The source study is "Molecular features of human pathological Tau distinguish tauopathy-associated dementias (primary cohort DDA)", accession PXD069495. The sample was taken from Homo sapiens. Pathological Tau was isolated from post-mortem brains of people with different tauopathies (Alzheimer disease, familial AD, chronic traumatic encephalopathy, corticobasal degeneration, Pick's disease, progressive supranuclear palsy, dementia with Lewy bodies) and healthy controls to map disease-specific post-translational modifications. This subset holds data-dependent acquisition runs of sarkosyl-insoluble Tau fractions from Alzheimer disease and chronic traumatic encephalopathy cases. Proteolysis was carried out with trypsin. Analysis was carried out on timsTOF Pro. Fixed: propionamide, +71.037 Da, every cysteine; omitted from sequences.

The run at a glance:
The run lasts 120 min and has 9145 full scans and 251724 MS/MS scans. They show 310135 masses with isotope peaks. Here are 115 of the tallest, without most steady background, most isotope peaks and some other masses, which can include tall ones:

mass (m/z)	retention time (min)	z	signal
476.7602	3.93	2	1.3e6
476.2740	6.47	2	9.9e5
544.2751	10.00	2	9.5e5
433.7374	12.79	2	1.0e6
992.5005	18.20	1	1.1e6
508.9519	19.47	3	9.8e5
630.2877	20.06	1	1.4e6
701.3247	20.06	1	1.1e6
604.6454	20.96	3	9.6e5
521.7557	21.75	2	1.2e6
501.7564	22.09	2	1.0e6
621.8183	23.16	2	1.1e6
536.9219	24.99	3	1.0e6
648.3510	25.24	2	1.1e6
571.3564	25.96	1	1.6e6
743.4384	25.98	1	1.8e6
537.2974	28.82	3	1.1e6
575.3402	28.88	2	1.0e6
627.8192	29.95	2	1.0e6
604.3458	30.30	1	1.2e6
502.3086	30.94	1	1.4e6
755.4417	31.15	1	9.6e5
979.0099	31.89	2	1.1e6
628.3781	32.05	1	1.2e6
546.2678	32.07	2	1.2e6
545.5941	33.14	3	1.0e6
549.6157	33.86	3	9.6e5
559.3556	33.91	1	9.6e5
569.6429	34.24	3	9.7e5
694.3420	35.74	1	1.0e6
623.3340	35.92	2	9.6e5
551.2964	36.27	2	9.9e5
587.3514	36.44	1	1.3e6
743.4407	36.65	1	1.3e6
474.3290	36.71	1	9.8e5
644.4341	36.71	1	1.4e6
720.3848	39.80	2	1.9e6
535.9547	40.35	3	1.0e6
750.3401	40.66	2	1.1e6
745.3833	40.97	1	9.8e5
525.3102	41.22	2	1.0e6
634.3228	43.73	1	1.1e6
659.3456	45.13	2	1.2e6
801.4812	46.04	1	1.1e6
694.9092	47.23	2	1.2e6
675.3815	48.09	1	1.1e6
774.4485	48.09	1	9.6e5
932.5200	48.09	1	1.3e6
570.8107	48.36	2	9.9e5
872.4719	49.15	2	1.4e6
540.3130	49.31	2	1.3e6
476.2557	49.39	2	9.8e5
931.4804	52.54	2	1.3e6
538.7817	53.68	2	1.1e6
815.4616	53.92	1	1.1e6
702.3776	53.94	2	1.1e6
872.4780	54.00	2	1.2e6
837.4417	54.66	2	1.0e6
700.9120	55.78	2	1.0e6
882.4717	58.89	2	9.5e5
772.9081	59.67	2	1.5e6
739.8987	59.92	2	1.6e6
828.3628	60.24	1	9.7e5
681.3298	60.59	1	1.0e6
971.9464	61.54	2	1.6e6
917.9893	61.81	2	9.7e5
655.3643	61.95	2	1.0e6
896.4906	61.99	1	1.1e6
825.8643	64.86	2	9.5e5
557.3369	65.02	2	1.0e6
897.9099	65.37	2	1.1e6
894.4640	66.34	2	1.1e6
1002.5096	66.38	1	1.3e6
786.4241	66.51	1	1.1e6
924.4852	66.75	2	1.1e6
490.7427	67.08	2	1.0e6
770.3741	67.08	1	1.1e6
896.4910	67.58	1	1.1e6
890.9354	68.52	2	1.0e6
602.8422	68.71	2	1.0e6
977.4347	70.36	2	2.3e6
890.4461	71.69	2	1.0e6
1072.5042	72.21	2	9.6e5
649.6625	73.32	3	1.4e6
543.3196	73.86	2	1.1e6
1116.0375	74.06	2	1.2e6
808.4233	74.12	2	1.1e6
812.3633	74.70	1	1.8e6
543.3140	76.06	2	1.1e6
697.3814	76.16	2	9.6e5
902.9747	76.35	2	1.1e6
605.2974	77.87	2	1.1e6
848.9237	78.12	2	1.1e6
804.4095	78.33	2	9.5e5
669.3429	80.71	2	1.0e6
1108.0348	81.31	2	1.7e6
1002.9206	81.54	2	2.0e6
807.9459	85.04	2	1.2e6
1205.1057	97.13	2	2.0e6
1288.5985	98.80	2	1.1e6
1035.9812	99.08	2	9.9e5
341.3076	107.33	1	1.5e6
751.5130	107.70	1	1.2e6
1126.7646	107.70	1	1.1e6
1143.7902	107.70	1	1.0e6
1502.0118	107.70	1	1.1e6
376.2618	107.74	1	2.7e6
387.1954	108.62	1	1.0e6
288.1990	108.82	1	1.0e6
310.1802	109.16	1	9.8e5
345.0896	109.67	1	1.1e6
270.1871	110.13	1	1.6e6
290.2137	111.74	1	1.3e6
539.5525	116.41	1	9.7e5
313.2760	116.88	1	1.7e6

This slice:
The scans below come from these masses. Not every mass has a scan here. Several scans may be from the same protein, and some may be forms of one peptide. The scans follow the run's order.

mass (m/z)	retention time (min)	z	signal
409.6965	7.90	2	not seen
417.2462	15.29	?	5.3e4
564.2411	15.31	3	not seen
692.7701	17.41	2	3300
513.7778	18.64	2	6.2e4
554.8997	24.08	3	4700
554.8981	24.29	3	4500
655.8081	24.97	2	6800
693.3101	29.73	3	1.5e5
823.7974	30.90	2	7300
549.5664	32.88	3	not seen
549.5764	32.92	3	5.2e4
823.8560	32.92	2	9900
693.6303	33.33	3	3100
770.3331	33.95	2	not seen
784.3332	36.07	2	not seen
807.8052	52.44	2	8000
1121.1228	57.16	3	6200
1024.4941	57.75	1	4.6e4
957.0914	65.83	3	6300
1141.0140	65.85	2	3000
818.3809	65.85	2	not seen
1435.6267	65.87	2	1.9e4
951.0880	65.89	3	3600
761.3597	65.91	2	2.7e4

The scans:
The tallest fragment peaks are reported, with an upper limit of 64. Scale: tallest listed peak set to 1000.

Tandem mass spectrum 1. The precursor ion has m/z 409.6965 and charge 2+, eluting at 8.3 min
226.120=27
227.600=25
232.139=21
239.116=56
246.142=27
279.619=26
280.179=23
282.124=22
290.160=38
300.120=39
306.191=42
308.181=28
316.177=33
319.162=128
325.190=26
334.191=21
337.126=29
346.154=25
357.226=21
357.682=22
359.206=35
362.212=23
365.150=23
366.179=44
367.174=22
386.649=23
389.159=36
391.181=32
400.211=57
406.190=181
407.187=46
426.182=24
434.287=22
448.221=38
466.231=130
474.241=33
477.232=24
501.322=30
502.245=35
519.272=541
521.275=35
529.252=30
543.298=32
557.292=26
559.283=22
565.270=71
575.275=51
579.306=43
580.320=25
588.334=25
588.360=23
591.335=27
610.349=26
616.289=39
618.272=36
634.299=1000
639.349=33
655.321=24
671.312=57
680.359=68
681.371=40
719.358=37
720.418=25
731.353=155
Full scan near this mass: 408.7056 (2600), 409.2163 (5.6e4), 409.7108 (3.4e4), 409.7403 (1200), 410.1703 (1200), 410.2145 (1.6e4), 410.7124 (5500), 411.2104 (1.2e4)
Possible identities:
- SPDLCGR [99%]
From: Fibrillin-1 (FBN1, P35555)
Peaks accounted for: 634.30 (y5) | 519.27 (y4) | 406.19 (y3) | 731.35 (y6) | 366.18 (y6 2+) | 300.12 (b3) | 616.29 (y5-H2O) | 389.16 (y3-NH3) | 502.25 (y4-NH3) | 232.14 (y2)

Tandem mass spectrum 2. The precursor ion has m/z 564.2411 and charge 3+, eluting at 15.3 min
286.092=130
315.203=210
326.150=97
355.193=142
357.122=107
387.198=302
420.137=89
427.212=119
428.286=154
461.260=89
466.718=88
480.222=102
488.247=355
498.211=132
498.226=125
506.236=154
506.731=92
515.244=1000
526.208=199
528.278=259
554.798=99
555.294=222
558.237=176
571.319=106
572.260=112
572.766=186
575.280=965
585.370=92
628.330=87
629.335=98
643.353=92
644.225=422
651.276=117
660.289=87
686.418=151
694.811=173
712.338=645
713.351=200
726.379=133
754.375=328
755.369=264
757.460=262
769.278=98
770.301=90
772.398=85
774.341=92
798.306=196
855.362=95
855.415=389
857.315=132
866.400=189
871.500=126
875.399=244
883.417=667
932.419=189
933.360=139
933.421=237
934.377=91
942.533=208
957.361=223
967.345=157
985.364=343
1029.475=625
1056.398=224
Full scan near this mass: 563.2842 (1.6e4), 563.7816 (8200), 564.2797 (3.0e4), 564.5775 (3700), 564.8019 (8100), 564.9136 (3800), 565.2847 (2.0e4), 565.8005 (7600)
Possible identities:
- QCACNPGYHSTPDR [99%]
From: Fibrillin-1 (FBN1, P35555)
Peaks accounted for: 515.24 (y9 2+) | 575.28 (y5) | 712.34 (y6) | 1029.48 (y9) | 644.23 (b5-H2O) | 488.25 (y4) | 387.20 (y3) | 875.40 (y7) | 798.31 (b7-H2O) | 932.42 (y8) | 558.24 (prec-H2O 3+) | 694.81 (y12 2+) | 506.24 (y9-H2O 2+) | 572.26 (y10 2+) | 357.12 (b3-NH3) | 506.73 (y9-NH3 2+) | 420.14 (int. CAC) | 466.72 (y8 2+)

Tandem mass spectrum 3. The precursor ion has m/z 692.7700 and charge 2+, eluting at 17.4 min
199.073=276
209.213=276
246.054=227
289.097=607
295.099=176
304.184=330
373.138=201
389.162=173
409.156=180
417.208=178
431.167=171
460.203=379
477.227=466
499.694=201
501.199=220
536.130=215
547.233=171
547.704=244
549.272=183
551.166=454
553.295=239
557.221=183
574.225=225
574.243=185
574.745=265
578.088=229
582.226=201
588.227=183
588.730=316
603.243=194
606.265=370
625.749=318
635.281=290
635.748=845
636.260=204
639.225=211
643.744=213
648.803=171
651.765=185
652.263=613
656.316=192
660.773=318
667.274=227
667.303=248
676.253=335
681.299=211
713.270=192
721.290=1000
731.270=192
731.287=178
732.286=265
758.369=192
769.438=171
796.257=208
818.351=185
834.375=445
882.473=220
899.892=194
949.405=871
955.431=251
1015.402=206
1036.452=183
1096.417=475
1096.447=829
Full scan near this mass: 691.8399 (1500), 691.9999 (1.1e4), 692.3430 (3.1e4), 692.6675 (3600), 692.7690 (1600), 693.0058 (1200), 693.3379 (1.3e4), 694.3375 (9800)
Possible identities:
- NCM[Oxidation]DIDECQR [99%]
From: Fibrillin-1 (FBN1, P35555)
Peaks accounted for: 721.29 (y5) | 949.41 (y7) | 635.75 (y9 2+) | 1096.45 (y8) | 289.10 (b2) | 477.23 (y3) | 551.17 (b4) | 834.38 (y6) | 460.20 (y3-NH3) | 606.27 (y4) | 660.77 (prec-CH4SO 2+)

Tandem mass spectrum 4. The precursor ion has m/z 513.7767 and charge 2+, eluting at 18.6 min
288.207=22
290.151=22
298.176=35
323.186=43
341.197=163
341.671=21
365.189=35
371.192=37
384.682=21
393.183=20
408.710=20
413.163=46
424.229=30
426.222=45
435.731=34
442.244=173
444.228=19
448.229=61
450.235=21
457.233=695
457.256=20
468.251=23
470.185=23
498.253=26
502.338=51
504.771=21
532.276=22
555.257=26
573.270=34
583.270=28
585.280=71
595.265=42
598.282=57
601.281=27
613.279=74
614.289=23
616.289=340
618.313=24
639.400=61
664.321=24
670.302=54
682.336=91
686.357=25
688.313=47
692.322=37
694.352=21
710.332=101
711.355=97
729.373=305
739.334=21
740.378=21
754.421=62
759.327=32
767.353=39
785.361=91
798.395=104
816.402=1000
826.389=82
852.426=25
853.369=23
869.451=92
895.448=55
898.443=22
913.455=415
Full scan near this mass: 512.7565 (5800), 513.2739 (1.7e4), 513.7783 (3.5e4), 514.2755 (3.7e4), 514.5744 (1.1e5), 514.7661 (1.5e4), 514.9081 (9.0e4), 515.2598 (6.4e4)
Possible identities:
- IPSLCTHGK [99%]
From: Fibrillin-1 (FBN1, P35555)
Peaks accounted for: 816.40 (y7) | 457.23 (y8 2+) | 913.46 (y8) | 616.29 (y5) | 729.37 (y6) | 442.24 (y4) | 341.20 (y3) | 798.40 (y7-H2O) | 710.33 (int. PSLCTH) | 711.36 (y6-H2O) | 448.23 (y8-H2O 2+) | 598.28 (y5-H2O) | 895.45 (y8-H2O) | 413.16 (int. CTH) | 323.19 (y3-H2O) | 298.18 (b3) | 365.19 (y6 2+) | 573.27 (int. PSLCT) | 424.23 (y4-H2O) | 686.36 (b6) | 470.19 (int. CTHG) | 504.77 (prec-H2O 2+) | 408.71 (y7 2+)

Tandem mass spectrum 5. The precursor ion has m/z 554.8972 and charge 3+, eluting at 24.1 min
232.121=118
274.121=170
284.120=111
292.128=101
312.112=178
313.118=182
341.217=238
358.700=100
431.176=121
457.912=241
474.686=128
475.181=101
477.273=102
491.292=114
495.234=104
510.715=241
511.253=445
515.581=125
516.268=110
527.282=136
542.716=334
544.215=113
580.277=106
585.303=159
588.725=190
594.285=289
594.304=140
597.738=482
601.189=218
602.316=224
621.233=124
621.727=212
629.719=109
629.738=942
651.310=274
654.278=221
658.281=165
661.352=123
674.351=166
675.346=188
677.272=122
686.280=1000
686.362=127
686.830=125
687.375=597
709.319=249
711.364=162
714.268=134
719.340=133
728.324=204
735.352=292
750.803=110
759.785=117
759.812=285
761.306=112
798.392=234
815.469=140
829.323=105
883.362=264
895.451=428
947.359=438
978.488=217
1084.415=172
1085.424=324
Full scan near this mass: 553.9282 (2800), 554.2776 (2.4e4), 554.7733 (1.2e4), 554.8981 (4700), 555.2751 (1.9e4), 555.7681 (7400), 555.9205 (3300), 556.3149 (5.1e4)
Possible identities:
- GSFICHCDM[Oxidation]GYSGK [99%]
From: Fibrillin-1 (FBN1, P35555)
Peaks accounted for: 686.28 (y11 2+) | 629.74 (y10 2+) | 597.74 (y10-CH4SO 2+) | 511.25 (y5) | 947.36 (y8) | 542.72 (y9 2+) | 594.29 (y6-CH4SO) | 759.81 (y12 2+) | 883.36 (y8-CH4SO) | 709.32 (y7-CH4SO) | 510.72 (y9-CH4SO 2+) | 654.28 (y11-CH4SO 2+) | 601.19 (int. CHCD) | 1084.42 (y9) | 274.12 (b3-H2O) | 658.28 (y6) | 621.23 (y10-NH3 2+) | 677.27 (y11-H2O 2+) | 750.80 (y12-H2O 2+) | 292.13 (b3)

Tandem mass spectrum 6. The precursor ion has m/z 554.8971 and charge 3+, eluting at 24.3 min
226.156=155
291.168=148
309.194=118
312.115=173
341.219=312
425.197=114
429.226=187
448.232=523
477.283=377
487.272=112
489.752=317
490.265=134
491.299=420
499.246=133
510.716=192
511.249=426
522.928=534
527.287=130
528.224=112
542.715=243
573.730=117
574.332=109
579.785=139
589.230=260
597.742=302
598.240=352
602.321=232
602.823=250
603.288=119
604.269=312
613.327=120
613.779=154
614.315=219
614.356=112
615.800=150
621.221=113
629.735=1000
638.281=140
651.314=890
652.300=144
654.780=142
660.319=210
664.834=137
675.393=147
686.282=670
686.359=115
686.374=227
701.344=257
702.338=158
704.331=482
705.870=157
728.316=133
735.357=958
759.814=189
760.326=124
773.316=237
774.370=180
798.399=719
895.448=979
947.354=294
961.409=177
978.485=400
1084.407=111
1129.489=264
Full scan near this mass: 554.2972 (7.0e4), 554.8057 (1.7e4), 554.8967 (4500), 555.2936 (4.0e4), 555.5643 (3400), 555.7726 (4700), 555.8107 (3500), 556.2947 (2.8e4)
The same precursor as scan 5 and at about the same time. Shared peaks include that scan's y5, y8, y9, y9 2+, y10 2+, y11 2+ and y12 2+.
Possible identities:
- GSFICHCDM[Oxidation]GYSGK [99%]
From: Fibrillin-1 (FBN1, P35555)
Peaks accounted for: 629.74 (y10 2+) | 686.28 (y11 2+) | 511.25 (y5) | 598.24 (y10-CH4SO 2+ 13C) | 597.74 (y10-CH4SO 2+) | 947.35 (y8) | 542.72 (y9 2+) | 773.32 (y7) | 510.72 (y9-CH4SO 2+) | 759.81 (y12 2+) | 291.17 (y3) | 621.22 (y10-NH3 2+) | 1084.41 (y9)

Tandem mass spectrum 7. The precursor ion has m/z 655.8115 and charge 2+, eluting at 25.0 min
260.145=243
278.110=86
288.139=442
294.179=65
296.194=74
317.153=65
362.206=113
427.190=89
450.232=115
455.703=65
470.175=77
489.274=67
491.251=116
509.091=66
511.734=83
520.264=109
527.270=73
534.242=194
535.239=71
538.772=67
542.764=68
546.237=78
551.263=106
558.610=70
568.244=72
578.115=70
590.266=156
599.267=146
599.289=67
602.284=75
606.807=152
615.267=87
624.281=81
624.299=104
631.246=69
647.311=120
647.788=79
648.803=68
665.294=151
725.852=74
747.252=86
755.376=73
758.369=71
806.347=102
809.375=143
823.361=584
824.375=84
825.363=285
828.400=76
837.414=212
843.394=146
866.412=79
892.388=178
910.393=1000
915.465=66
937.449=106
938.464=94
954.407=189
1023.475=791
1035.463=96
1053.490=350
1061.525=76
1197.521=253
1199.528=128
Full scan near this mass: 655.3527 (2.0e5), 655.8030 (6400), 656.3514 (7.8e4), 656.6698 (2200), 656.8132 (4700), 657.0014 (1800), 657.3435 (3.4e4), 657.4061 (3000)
Possible identities:
- ICLSGTCENTK [99%]
From: Fibrillin-1 (FBN1, P35555)
Peaks accounted for: 910.39 (y8) | 1023.48 (y9) | 823.36 (y7) | 288.14 (b2) | 1197.52 (y10) | 260.15 (a2) | 892.39 (y8-H2O) | 590.27 (y10-H2O 2+) | 665.29 (y5) | 599.27 (y10 2+) | 491.25 (y4) | 362.21 (y3) | 806.35 (y7-NH3) | 527.27 (b5-H2O) | 455.70 (y8 2+)

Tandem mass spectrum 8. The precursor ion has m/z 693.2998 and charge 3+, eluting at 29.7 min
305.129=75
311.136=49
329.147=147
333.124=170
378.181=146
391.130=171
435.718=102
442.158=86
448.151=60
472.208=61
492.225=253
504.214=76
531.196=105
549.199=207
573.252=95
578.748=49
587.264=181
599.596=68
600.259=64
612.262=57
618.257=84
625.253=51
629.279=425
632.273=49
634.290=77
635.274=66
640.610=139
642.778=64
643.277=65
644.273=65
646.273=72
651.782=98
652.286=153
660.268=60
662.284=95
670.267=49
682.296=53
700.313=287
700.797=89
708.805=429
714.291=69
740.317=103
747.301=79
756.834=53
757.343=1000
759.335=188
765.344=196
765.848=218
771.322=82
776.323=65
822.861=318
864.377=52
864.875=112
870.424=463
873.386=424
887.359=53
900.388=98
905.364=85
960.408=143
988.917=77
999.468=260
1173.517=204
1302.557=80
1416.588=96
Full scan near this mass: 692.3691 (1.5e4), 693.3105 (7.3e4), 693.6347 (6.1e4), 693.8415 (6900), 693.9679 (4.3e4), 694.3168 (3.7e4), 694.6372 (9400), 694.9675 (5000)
Possible identities:
- TGCTDINECEIGAHNCGK [99%]
From: Fibrillin-1 (FBN1, P35555)
Peaks accounted for: 757.34 (y7) | 870.42 (y8) | 708.81 (y12 2+) | 629.28 (y5) | 873.39 (y15 2+) | 822.86 (y14 2+) | 700.31 (y6) | 999.47 (y9) | 492.23 (y4) | 765.85 (y13 2+ 13C) | 549.20 (b5) | 1173.52 (y10) | 765.34 (y13 2+) | 587.26 (y10 2+) | 391.13 (int. CTD) | 333.12 (b3) | 652.29 (y11 2+ 13C) | 378.18 (y3) | 960.41 (y16 2+) | 640.61 (y16 3+) | 864.88 (y15-NH3 2+) | 740.32 (y7-NH3) | 435.72 (y8 2+) | 651.78 (y11 2+) | 1416.59 (y12) | 662.28 (b6) | 905.36 (b8) | 1302.56 (y11) | 634.29 (a6) | 988.92 (y17 2+) | 504.21 (int. CTDI) | 305.13 (a3) | 644.27 (b6-H2O) | 643.28 (y11-NH3 2+) | 776.32 (b7) | 642.78 (y11-H2O 2+) | 472.21 (int. DINE) | 448.15 (int. GCTD) | 612.26 (y5-NH3) | 887.36 (b8-H2O) | 756.83 (y13-NH3 2+) | 864.38 (y15-H2O 2+) | 578.75 (y10-NH3 2+)

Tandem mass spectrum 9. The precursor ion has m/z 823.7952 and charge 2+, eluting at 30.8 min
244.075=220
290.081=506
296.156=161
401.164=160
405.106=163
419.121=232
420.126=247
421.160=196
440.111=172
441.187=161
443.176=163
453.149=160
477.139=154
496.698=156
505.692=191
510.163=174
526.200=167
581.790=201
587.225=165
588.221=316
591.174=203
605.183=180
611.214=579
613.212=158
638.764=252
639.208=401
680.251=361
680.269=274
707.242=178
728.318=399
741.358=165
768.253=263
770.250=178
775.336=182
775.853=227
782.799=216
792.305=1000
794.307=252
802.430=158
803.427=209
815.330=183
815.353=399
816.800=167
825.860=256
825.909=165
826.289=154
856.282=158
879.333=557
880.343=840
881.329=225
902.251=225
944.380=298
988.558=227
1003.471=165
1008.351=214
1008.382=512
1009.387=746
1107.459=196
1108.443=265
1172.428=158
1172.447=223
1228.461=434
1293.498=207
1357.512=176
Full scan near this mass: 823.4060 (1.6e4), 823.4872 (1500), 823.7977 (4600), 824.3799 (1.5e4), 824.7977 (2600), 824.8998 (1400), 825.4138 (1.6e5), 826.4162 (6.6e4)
Possible identities:
- CDEGYESGFM[Oxidation]MM[Dioxidation]K [45%]
- CDEGYESGFM[Oxidation]M[Dioxidation]MK [40%]
- CDEGYESGFMM[Dioxidation]M[Oxidation]K [10%]
Same sequence; the site is what is uncertain.
From: Fibrillin-1 (FBN1, P35555)
Peaks accounted for (best match): 792.31 (y6) | 611.21 (a5) | 879.33 (y7) | 1008.38 (y8) | 290.08 (b2) | 1228.46 (y10) | 639.21 (b5) | 588.22 (y4) | 944.38 (y8-CH4SO) | 768.25 (b6) | 419.12 (b3) | 1357.51 (y11) | 441.19 (y3)

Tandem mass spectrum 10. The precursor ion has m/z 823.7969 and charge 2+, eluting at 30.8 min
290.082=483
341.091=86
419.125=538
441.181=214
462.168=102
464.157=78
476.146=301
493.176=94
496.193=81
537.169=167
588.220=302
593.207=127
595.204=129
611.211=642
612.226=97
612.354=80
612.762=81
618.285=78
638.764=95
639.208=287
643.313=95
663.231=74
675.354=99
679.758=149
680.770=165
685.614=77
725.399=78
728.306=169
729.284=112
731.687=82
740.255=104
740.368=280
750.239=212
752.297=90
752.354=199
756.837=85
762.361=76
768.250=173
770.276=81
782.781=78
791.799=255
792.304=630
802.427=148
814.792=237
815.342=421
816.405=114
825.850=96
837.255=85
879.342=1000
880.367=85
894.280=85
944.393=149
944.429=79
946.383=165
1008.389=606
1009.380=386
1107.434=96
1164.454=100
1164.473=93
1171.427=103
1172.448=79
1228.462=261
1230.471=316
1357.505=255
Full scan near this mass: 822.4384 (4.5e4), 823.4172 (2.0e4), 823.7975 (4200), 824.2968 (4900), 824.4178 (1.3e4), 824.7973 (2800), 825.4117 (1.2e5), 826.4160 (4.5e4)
Possible identities:
- CDEGYESGFM[Oxidation]MM[Dioxidation]K [45%]
- CDEGYESGFM[Oxidation]M[Dioxidation]MK [40%]
- CDEGYESGFMM[Dioxidation]M[Oxidation]K [5%]
Same sequence; the site is what is uncertain.
From: Fibrillin-1 (FBN1, P35555)
Peaks accounted for (best match): 879.34 (y7) | 611.21 (a5) | 792.30 (y6) | 1008.39 (y8) | 419.13 (b3) | 290.08 (b2) | 815.34 (y7-CH4SO) | 588.22 (y4) | 476.15 (b4) | 639.21 (b5) | 1228.46 (y10) | 791.80 (prec-CH4SO 2+) | 1357.51 (y11) | 814.79 (prec-H2O 2+) | 441.18 (y3) | 750.24 (b6-H2O) | 768.25 (b6) | 728.31 (y6-CH4SO) | 740.26 (a6) | 1171.43 (y9) | 1164.47 (y10-CH4SO) | 894.28 (b8-H2O)

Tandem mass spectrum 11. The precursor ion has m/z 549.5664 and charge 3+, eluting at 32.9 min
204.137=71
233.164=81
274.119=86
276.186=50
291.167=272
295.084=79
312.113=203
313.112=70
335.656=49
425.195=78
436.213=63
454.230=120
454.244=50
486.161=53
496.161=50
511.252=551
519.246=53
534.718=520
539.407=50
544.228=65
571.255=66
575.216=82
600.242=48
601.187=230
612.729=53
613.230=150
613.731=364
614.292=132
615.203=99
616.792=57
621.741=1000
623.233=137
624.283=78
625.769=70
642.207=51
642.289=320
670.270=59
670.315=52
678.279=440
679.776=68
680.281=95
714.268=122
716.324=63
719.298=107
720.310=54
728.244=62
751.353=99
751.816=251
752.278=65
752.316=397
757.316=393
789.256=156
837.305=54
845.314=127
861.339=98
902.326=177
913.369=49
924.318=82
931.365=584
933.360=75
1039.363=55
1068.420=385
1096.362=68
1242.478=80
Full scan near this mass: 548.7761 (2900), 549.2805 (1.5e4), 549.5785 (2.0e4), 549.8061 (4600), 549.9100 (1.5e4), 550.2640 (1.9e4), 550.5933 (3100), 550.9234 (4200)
Against scan 6, the neutral mass is about 15.99 Da lighter. The peaks in common include that scan's y3 and y5. Shifted by that mass, divided by the ion's charge: scan 6's y7 to 757.32, y8 to 931.37, y9 to 1068.42, y9 2+ to 534.72, y10 2+ to 621.74.
Possible identities:
- GSFICHCDMGYSGK [99%]
From: Fibrillin-1 (FBN1, P35555)
Peaks accounted for: 621.74 (y10 2+) | 931.37 (y8) | 511.25 (y5) | 534.72 (y9 2+) | 678.28 (y11 2+) | 752.32 (y12 2+ 13C) | 757.32 (y7) | 1068.42 (y9) | 642.29 (y6) | 291.17 (y3) | 751.82 (y12 2+) | 601.19 (int. CHCD) | 312.11 (int. CH) | 613.23 (y10-NH3 2+) | 454.23 (y4) | 274.12 (b3-H2O) | 1242.48 (y10) | 425.20 (int. ICH) | 624.28 (y6-H2O) | 204.14 (y2) | 436.21 (y4-H2O) | 716.32 (b6) | 486.16 (int. CHC) | 612.73 (y10-H2O 2+) | 913.37 (y8-H2O)

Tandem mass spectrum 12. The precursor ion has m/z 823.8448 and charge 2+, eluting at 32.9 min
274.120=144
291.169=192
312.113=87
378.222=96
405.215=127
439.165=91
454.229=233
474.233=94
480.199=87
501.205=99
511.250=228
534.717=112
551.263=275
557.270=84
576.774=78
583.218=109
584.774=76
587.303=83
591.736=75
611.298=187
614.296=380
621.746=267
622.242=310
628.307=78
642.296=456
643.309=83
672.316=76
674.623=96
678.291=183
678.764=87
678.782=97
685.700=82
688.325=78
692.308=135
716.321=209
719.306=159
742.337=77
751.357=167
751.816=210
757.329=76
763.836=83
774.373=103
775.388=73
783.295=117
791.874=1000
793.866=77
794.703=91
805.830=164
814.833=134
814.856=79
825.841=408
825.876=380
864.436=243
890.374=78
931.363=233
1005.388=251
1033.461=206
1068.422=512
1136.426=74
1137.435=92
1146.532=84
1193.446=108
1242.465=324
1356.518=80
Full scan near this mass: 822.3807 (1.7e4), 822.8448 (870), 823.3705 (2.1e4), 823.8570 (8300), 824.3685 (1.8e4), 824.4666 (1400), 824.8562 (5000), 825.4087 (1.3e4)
Same neutral mass as scan 11, at another charge and at about the same time. Shared peaks include scan 11's y7, y8, y9, y9 2+, y10, y10 2+, y11 2+ and y12 2+.
Possible identities:
- GSFICHCDMGYSGK [99%]
From: Fibrillin-1 (FBN1, P35555)
Peaks accounted for: 1068.42 (y9) | 642.30 (y6) | 1242.47 (y10) | 622.24 (y10 2+ 13C) | 621.75 (y10 2+) | 1005.39 (b8) | 931.36 (y8) | 454.23 (y4) | 511.25 (y5) | 751.82 (y12 2+) | 716.32 (b6) | 291.17 (y3) | 678.29 (y11 2+) | 274.12 (b3-H2O) | 814.83 (prec-H2O 2+) | 405.22 (b4) | 534.72 (y9 2+) | 1193.45 (b10) | 1137.44 (b9 13C) | 439.17 (int. MGYS) | 678.76 (b11 2+) | 1356.52 (b11) | 890.37 (b7) | 688.33 (a6) | 757.33 (y7) | 1136.43 (b9)

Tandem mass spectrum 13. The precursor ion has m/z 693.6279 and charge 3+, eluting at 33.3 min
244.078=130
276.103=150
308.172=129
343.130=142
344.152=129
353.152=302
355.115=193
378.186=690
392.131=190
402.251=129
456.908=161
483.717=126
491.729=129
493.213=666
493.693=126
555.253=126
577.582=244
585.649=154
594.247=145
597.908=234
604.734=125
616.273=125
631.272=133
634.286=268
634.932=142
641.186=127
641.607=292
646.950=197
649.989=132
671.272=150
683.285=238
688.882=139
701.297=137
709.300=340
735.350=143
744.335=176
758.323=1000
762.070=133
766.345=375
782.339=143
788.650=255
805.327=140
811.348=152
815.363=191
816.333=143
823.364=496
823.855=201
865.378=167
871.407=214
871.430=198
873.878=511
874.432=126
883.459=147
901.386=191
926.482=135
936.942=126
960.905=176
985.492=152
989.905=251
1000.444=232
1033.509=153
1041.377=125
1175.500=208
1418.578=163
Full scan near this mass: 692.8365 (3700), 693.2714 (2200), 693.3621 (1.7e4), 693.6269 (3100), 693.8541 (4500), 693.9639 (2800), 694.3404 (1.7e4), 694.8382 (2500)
Against scan 8, this peptide measures about 0.98 Da heavier. Recurring here: scan 8's y3. Shifted by that mass: scan 8's y4 to 493.21, y6 to 701.30, y7 to 758.32, y8 to 871.41, y9 to 1000.44.
Possible identities:
- TGCTDINECEIGAHN[Deamidated]CGK [98%]
From: Fibrillin-1 (FBN1, P35555)
Peaks accounted for: 758.32 (y7) | 378.19 (y3) | 493.21 (y4) | 873.88 (y15 2+) | 823.36 (y14 2+) | 709.30 (y12 2+) | 1000.44 (y9) | 871.41 (y8) | 960.91 (y16 2+) | 865.38 (y15-NH3 2+) | 701.30 (y6) | 491.73 (y9-H2O 2+)

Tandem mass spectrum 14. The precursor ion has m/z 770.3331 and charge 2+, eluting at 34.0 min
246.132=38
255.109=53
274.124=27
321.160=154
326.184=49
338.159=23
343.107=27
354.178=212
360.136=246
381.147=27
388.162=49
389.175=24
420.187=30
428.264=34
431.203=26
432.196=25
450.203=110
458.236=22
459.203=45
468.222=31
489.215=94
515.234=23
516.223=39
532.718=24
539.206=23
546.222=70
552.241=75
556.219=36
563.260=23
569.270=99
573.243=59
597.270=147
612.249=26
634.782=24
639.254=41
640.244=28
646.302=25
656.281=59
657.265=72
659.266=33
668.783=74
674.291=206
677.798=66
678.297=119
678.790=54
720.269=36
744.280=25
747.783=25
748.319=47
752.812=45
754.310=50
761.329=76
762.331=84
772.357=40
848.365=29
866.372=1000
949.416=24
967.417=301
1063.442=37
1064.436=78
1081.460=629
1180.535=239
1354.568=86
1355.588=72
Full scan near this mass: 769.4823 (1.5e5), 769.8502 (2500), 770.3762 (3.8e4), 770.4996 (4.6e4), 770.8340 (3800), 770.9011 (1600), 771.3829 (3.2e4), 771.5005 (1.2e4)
Possible identities:
- GQCVNTPGDFECK [99%]
From: Fibrillin-1 (FBN1, P35555)
Peaks accounted for: 866.37 (y7) | 1081.46 (y9) | 967.42 (y8) | 360.14 (b3) | 1180.54 (y10) | 674.29 (b6) | 321.16 (y2) | 597.27 (y4) | 450.20 (y3) | 489.22 (int. CVNT) | 1354.57 (y11) | 1064.44 (y9-NH3) | 761.33 (prec-H2O 2+) | 668.78 (y11-H2O 2+) | 657.27 (b6-NH3) | 546.22 (int. PGDFE) | 677.80 (y11 2+) | 656.28 (b6-H2O) | 573.24 (b5) | 754.31 (b7-NH3) | 388.16 (int. CVN) | 459.20 (b4) | 516.22 (int. QCVN) | 1063.44 (y9-H2O) | 556.22 (b5-NH3) | 720.27 (int. PGDFEC) | 848.37 (y7-H2O) | 343.11 (b3-NH3) | 274.12 (int. CV) | 432.20 (y3-H2O) | 646.30 (a6) | 532.72 (y9-NH3 2+) | 949.42 (y8-H2O)

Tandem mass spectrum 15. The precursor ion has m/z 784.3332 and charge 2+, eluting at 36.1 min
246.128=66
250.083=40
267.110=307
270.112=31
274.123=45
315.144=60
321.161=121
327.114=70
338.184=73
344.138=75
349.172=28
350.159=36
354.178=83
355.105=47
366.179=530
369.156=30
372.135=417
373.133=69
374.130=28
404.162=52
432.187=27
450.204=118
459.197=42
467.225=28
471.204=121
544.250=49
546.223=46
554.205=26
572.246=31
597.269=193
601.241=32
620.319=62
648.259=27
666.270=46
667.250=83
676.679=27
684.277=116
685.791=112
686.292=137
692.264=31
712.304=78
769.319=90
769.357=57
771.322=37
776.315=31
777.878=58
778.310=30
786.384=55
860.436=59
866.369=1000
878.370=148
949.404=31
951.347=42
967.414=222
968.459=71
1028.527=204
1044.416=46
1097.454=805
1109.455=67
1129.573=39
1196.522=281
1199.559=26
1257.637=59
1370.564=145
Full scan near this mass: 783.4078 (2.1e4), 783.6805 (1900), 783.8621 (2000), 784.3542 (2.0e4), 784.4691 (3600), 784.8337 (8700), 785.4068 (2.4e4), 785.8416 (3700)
Possible identities: not identified

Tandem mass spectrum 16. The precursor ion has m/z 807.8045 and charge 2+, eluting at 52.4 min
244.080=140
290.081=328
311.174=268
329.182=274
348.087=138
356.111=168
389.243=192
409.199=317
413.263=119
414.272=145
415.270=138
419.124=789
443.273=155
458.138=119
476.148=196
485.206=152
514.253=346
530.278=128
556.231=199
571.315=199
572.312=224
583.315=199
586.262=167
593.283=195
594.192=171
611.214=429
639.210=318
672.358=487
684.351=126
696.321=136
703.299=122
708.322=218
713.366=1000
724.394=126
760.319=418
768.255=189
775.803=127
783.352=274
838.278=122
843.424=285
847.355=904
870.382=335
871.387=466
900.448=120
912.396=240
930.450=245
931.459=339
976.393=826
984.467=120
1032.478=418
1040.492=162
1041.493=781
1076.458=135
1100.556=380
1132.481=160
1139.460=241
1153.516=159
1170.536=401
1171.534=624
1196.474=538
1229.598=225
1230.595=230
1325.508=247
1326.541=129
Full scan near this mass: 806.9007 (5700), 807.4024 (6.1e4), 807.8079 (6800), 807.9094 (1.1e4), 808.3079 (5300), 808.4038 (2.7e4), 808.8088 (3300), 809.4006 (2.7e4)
Possible identities:
- CDEGYESGFM[Oxidation]MMK [65%]
- CDEGYESGFMM[Oxidation]MK [20%]
- CDEGYESGFMMM[Oxidation]K [15%]
Same sequence; the site is what is uncertain.
From: Fibrillin-1 (FBN1, P35555)
Peaks accounted for (best match): 847.36 (y7) | 976.39 (y8) | 419.12 (b3) | 1196.47 (y10) | 611.21 (a5) | 760.32 (y6) | 290.08 (b2) | 639.21 (b5) | 409.20 (y3) | 783.35 (y7-CH4SO) | 1325.51 (y11) | 1139.46 (y9) | 912.40 (y8-CH4SO) | 556.23 (y4) | 476.15 (b4) | 768.26 (b6) | 1132.48 (y10-CH4SO) | 696.32 (y6-CH4SO) | 775.80 (prec-CH4SO 2+) | 703.30 (y5) | 458.14 (b4-H2O)
Likely also present: TSPVEGLSGNPADLEK, 2+, precursor 807.41. Ions: 389.24 (y3) | 514.25 (b5) | 672.36 (y6) | 843.42 (y8) | 930.45 (y9) | 1100.56 (y11) | 1229.60 (y12)

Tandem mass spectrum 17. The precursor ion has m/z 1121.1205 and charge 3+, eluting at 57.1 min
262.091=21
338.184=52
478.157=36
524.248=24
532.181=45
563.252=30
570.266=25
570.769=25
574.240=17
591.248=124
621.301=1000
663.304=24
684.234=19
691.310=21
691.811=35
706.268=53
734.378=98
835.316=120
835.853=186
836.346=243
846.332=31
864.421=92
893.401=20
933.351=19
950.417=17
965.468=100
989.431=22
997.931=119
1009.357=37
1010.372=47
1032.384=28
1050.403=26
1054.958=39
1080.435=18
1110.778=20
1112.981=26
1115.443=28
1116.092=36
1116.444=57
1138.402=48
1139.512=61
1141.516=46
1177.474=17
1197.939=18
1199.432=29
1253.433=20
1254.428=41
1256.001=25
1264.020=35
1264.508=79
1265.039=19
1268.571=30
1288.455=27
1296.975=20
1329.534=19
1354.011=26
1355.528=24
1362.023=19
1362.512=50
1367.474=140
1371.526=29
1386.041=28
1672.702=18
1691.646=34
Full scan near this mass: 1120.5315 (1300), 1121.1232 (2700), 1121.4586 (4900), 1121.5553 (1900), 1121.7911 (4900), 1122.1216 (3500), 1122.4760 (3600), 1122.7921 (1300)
Possible identities: unknown

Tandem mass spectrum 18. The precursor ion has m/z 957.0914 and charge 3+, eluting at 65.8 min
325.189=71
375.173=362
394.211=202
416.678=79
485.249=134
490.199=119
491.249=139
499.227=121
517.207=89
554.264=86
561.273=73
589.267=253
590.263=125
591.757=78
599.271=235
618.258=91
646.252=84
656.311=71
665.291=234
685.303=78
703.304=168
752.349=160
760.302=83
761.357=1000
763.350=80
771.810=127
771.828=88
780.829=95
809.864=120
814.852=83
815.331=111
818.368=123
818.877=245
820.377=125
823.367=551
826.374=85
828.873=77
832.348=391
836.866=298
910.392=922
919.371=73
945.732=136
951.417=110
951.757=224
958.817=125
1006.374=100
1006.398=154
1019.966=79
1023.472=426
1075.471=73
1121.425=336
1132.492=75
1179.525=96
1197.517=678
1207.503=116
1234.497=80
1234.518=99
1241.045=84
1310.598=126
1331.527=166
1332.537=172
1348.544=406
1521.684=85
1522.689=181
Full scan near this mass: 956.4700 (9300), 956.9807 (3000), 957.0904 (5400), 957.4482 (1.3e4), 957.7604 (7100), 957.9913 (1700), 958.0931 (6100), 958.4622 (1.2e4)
Against scan 7, the neutral mass is about 1558.64 Da heavier. Recurring here: scan 7's y4, y5, y7, y8, y9, y10 and y10 2+.
Possible identities:
- TCVDVNECDLNPNICLSGTCENTK [99%]
From: Fibrillin-1 (FBN1, P35555)
Peaks accounted for: 761.36 (y13 2+) | 910.39 (y8) | 1197.52 (y10) | 823.37 (y7) | 1023.47 (y9) | 1348.54 (b11) | 832.35 (b7) | 375.17 (b3) | 1121.43 (b9) | 589.27 (b5) | 599.27 (y10 2+) | 665.29 (y5) | 951.76 (prec-NH3 3+ 13C) | 1332.54 (b11-NH3 13C) | 703.30 (b6) | 1331.53 (b11-NH3) | 752.35 (y13-H2O 2+) | 1006.40 (b8) | 491.25 (y4) | 1310.60 (y11) | 590.26 (y10-H2O 2+) | 818.37 (y14 2+) | 809.86 (y14-NH3 2+) | 490.20 (b4) | 815.33 (b7-NH3) | 951.42 (prec-NH3 3+) | 1234.52 (b10) | 1179.53 (y10-H2O) | 517.21 (int. VNEC) | 1521.68 (y13) | 685.30 (b6-H2O) | 1132.49 (y19-NH3 2+) | 561.27 (a5) | 1075.47 (y18-NH3 2+) | 325.19 (int. LNP)

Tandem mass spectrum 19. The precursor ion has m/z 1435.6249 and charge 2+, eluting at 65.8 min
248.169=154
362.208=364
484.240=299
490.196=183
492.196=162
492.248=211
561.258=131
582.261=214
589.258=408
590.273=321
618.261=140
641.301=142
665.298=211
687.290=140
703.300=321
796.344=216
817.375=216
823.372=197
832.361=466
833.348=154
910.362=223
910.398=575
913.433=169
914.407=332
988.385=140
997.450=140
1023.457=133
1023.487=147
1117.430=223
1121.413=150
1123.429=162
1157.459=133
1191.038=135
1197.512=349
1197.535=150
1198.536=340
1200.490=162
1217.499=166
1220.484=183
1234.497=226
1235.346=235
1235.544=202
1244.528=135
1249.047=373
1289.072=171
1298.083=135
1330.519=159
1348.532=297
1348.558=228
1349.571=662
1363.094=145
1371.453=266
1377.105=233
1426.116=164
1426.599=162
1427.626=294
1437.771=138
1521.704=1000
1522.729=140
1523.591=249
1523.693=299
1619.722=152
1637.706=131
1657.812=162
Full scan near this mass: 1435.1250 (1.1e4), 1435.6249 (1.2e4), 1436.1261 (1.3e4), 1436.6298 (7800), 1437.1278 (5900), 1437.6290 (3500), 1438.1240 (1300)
Possible identities:
- TCVDVNECDLNPNICLSGTCENTK at M+1 [30%]
- TCVDVNECDLN[Deamidated]PNICLSGTCENTK [25%]
- TCVDVN[Deamidated]ECDLNPNICLSGTCENTK [25%]
From: Fibrillin-1 (FBN1, P35555)
Peaks accounted for (best match): 1521.70 (y13) | 1349.57 (b11 13C) | 910.40 (y8) | 832.36 (b7) | 589.26 (b5) | 362.21 (y3) | 1198.54 (y10 13C) | 703.30 (b6) | 1348.56 (b11) | 1234.50 (b10) | 665.30 (y5) | 823.37 (y7) | 490.20 (b4) | 1289.07 (y22-NH3 2+) | 1217.50 (b10-NH3) | 1426.12 (prec-H2O 2+) | 1426.60 (prec-NH3 2+) | 1330.52 (b11-H2O) | 1121.41 (b9) | 1197.54 (y10) | 1023.49 (y9) | 988.39 (b8-H2O)

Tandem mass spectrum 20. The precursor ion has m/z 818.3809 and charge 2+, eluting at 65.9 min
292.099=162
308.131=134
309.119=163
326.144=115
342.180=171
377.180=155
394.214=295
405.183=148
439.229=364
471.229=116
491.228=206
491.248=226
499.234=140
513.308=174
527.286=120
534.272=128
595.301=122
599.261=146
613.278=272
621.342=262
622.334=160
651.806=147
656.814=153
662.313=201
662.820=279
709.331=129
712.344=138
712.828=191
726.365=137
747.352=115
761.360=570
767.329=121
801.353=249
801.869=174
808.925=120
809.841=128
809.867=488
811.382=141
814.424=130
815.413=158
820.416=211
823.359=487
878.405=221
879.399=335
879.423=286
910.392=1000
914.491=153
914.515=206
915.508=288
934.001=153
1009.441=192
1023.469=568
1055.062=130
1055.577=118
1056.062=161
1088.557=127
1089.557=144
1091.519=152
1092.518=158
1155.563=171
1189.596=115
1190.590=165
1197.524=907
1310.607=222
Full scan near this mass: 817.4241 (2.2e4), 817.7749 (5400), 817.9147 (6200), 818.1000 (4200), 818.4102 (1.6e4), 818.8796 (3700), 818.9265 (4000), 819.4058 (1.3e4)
Compared with scan 7, the neutral mass is about 325.14 Da heavier. Shared peaks include scan 7's y4, y7, y8, y9, y10 and y10 2+. Shifted by that mass: scan 7's b2 to 613.28 (b5 here).
Possible identities:
- NPNICLSGTCENTK [99%]
From: Fibrillin-1 (FBN1, P35555)
Peaks accounted for: 910.39 (y8) | 1197.52 (y10) | 761.36 (y13 2+) | 1023.47 (y9) | 809.87 (prec-NH3 2+) | 823.36 (y7) | 439.23 (b4) | 613.28 (b5) | 491.25 (y4) | 1310.61 (y11) | 712.83 (y12 2+) | 309.12 (b3-NH3) | 599.26 (y10 2+) | 499.23 (int. PNIC) | 726.37 (b6) | 308.13 (b3-H2O) | 709.33 (b6-NH3) | 326.14 (b3)

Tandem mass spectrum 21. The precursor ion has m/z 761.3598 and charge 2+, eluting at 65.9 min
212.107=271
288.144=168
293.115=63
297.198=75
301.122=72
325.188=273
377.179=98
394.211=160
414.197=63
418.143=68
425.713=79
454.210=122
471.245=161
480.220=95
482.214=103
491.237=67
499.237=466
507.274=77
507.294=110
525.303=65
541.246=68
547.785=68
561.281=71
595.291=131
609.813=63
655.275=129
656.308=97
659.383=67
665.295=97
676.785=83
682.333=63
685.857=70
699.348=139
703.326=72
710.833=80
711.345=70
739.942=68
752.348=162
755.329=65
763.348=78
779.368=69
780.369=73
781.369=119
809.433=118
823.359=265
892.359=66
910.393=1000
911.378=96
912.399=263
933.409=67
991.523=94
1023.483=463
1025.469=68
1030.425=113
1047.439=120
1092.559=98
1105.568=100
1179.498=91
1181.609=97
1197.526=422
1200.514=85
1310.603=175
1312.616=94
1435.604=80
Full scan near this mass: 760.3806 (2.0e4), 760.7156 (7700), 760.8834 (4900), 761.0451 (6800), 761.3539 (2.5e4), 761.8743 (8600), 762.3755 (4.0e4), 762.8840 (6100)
Relative to scan 20, the neutral mass is about 114.04 Da lighter. Shared peaks include scan 20's y4, y7, y8, y9, y10 and y11. Moved by the same mass: that scan's b3 to 212.11 (b2 here), b4 to 325.19 (b3 here), b5 to 499.24 (b4 here).
Possible identities:
- PNICLSGTCENTK [99%]
From: Fibrillin-1 (FBN1, P35555)
Peaks accounted for: 910.39 (y8) | 499.24 (b4) | 1023.48 (y9) | 1197.53 (y10) | 325.19 (b3) | 212.11 (b2) | 823.36 (y7) | 1310.60 (y11) | 752.35 (prec-H2O 2+) | 699.35 (b6) | 595.29 (b5-NH3) | 482.21 (b4-NH3) | 665.30 (y5) | 1179.50 (y10-H2O) | 418.14 (int. CEN) | 491.24 (y4) | 682.33 (b6-NH3)

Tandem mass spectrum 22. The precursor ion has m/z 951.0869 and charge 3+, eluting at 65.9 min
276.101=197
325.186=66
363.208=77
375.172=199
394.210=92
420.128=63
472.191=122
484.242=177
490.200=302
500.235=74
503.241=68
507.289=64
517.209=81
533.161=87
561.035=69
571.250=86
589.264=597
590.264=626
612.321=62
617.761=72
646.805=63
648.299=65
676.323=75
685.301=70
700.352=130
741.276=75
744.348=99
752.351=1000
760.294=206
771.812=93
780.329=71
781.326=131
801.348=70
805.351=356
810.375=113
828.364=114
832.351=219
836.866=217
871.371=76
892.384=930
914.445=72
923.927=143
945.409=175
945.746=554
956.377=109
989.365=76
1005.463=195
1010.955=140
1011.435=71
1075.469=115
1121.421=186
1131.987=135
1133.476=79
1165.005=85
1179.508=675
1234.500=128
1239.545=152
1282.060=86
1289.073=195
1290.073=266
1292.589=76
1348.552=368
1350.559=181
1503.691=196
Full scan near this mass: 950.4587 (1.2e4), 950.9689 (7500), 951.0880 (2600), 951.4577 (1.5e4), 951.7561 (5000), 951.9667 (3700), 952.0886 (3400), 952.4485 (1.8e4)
Possible identities:
- TCVDVNECDLNPNICLSGT[Dehydrated]CENTK [35%]
- TCVDVNECDLNPNICLSGTCENT[Dehydrated]K [35%]
- TCVDVNECDLNPNICLSGTCE[Dehydrated]NTK [20%]
Same sequence; the site is what is uncertain.
From: Fibrillin-1 (FBN1, P35555)
Peaks accounted for (best match): 752.35 (y13 2+) | 892.38 (y8) | 1179.51 (y10) | 590.26 (y10 2+) | 589.26 (b5) | 945.75 (prec-NH3 3+ 13C) | 1348.55 (b11) | 805.35 (y7) | 490.20 (b4) | 832.35 (b7) | 375.17 (b3) | 276.10 (b2) | 1503.69 (y13) | 1005.46 (y9) | 1121.42 (b9) | 945.41 (prec-NH3 3+) | 1131.99 (y19 2+) | 1234.50 (b10) | 472.19 (b4-H2O) | 571.25 (b5-H2O) | 517.21 (int. VNEC) | 1292.59 (y11) | 989.37 (b8-NH3) | 685.30 (b6-H2O) | 503.24 (y9 2+) | 325.19 (int. LNP) | 646.81 (y11 2+) | 612.32 (int. PNICL)

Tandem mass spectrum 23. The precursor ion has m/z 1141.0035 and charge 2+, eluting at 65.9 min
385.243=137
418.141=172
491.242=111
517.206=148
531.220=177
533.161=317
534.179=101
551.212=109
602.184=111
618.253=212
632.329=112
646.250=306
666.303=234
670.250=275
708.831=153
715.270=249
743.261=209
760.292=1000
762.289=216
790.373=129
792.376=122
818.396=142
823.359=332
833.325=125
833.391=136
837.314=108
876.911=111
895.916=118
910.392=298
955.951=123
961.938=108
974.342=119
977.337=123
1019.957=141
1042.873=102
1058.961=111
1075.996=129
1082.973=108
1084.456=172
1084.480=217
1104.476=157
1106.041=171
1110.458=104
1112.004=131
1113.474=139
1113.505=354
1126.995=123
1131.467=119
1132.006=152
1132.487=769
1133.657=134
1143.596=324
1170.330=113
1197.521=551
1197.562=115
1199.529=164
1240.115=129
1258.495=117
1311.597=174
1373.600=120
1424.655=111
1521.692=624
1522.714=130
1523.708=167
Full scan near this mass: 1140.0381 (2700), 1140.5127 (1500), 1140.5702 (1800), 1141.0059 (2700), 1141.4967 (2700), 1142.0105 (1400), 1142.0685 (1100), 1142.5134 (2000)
Relative to scan 18, this peptide measures about 588.26 Da lighter. Recurring here: scan 18's y4, y7, y8, y10 and y13. Shifted by that mass: that scan's b8 to 418.14 (b3 here), b9 to 533.16 (b4 here), b10 to 646.25 (b5 here), b11 to 760.29 (b6 here).
Possible identities:
- NECDLNPNICLSGTCENTK [99%]
From: Fibrillin-1 (FBN1, P35555)
Peaks accounted for: 760.29 (b6) | 1132.49 (prec-NH3 2+) | 1521.69 (y13) | 1197.52 (y10) | 823.36 (y7) | 533.16 (b4) | 646.25 (b5) | 910.39 (y8) | 1084.48 (b9) | 618.25 (a5) | 743.26 (b6-NH3) | 418.14 (b3) | 1132.01 (prec-H2O 2+) | 517.21 (int. CDLN) | 1258.50 (b10) | 491.24 (y4) | 1424.66 (y12)

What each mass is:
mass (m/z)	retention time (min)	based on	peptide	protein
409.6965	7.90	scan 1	SPDLCGR	FBN1
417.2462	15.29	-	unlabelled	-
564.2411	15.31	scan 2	QCACNPGYHSTPDR	FBN1
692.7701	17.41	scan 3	NCM[Oxidation]DIDECQR	FBN1
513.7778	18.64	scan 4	IPSLCTHGK	FBN1
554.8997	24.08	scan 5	GSFICHCDM[Oxidation]GYSGK	FBN1
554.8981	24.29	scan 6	GSFICHCDM[Oxidation]GYSGK	FBN1
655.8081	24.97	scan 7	ICLSGTCENTK	FBN1
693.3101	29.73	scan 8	TGCTDINECEIGAHNCGK	FBN1
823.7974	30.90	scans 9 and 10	CDEGYESGFM[Oxidation]MM[Dioxidation]K (site uncertain)	FBN1
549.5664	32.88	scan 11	GSFICHCDMGYSGK	FBN1
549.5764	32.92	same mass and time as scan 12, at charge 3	GSFICHCDMGYSGK	FBN1
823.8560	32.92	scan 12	GSFICHCDMGYSGK	FBN1
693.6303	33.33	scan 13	TGCTDINECEIGAHN[Deamidated]CGK	FBN1
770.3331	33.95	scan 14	GQCVNTPGDFECK	FBN1
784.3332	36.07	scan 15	unlabelled	-
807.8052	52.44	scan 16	CDEGYESGFM[Oxidation]MMK (site uncertain)	FBN1
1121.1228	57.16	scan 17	unlabelled	-
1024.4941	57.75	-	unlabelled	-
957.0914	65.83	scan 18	TCVDVNECDLNPNICLSGTCENTK	FBN1
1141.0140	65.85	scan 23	NECDLNPNICLSGTCENTK	FBN1
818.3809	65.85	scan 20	NPNICLSGTCENTK	FBN1
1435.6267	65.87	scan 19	TCVDVNECDLNPNICLSGTCENTK at M+1 (modification uncertain)	FBN1
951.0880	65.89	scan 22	TCVDVNECDLNPNICLSGT[Dehydrated]CENTK (site uncertain)	FBN1
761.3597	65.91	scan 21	PNICLSGTCENTK	FBN1

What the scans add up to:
- Scans 1, 2, 3, 4, 5, 6, 7, 8, 9, 10, 11, 12, 13, 14, 16, 18, 19, 20, 21, 22 and 23: 13 peptides of Fibrillin-1 (FBN1, P35555). These scans cover residues 1035-1043, 1077-1119, 1179-1192, 1277-1314 and 1318-1335 of its 2871 residues.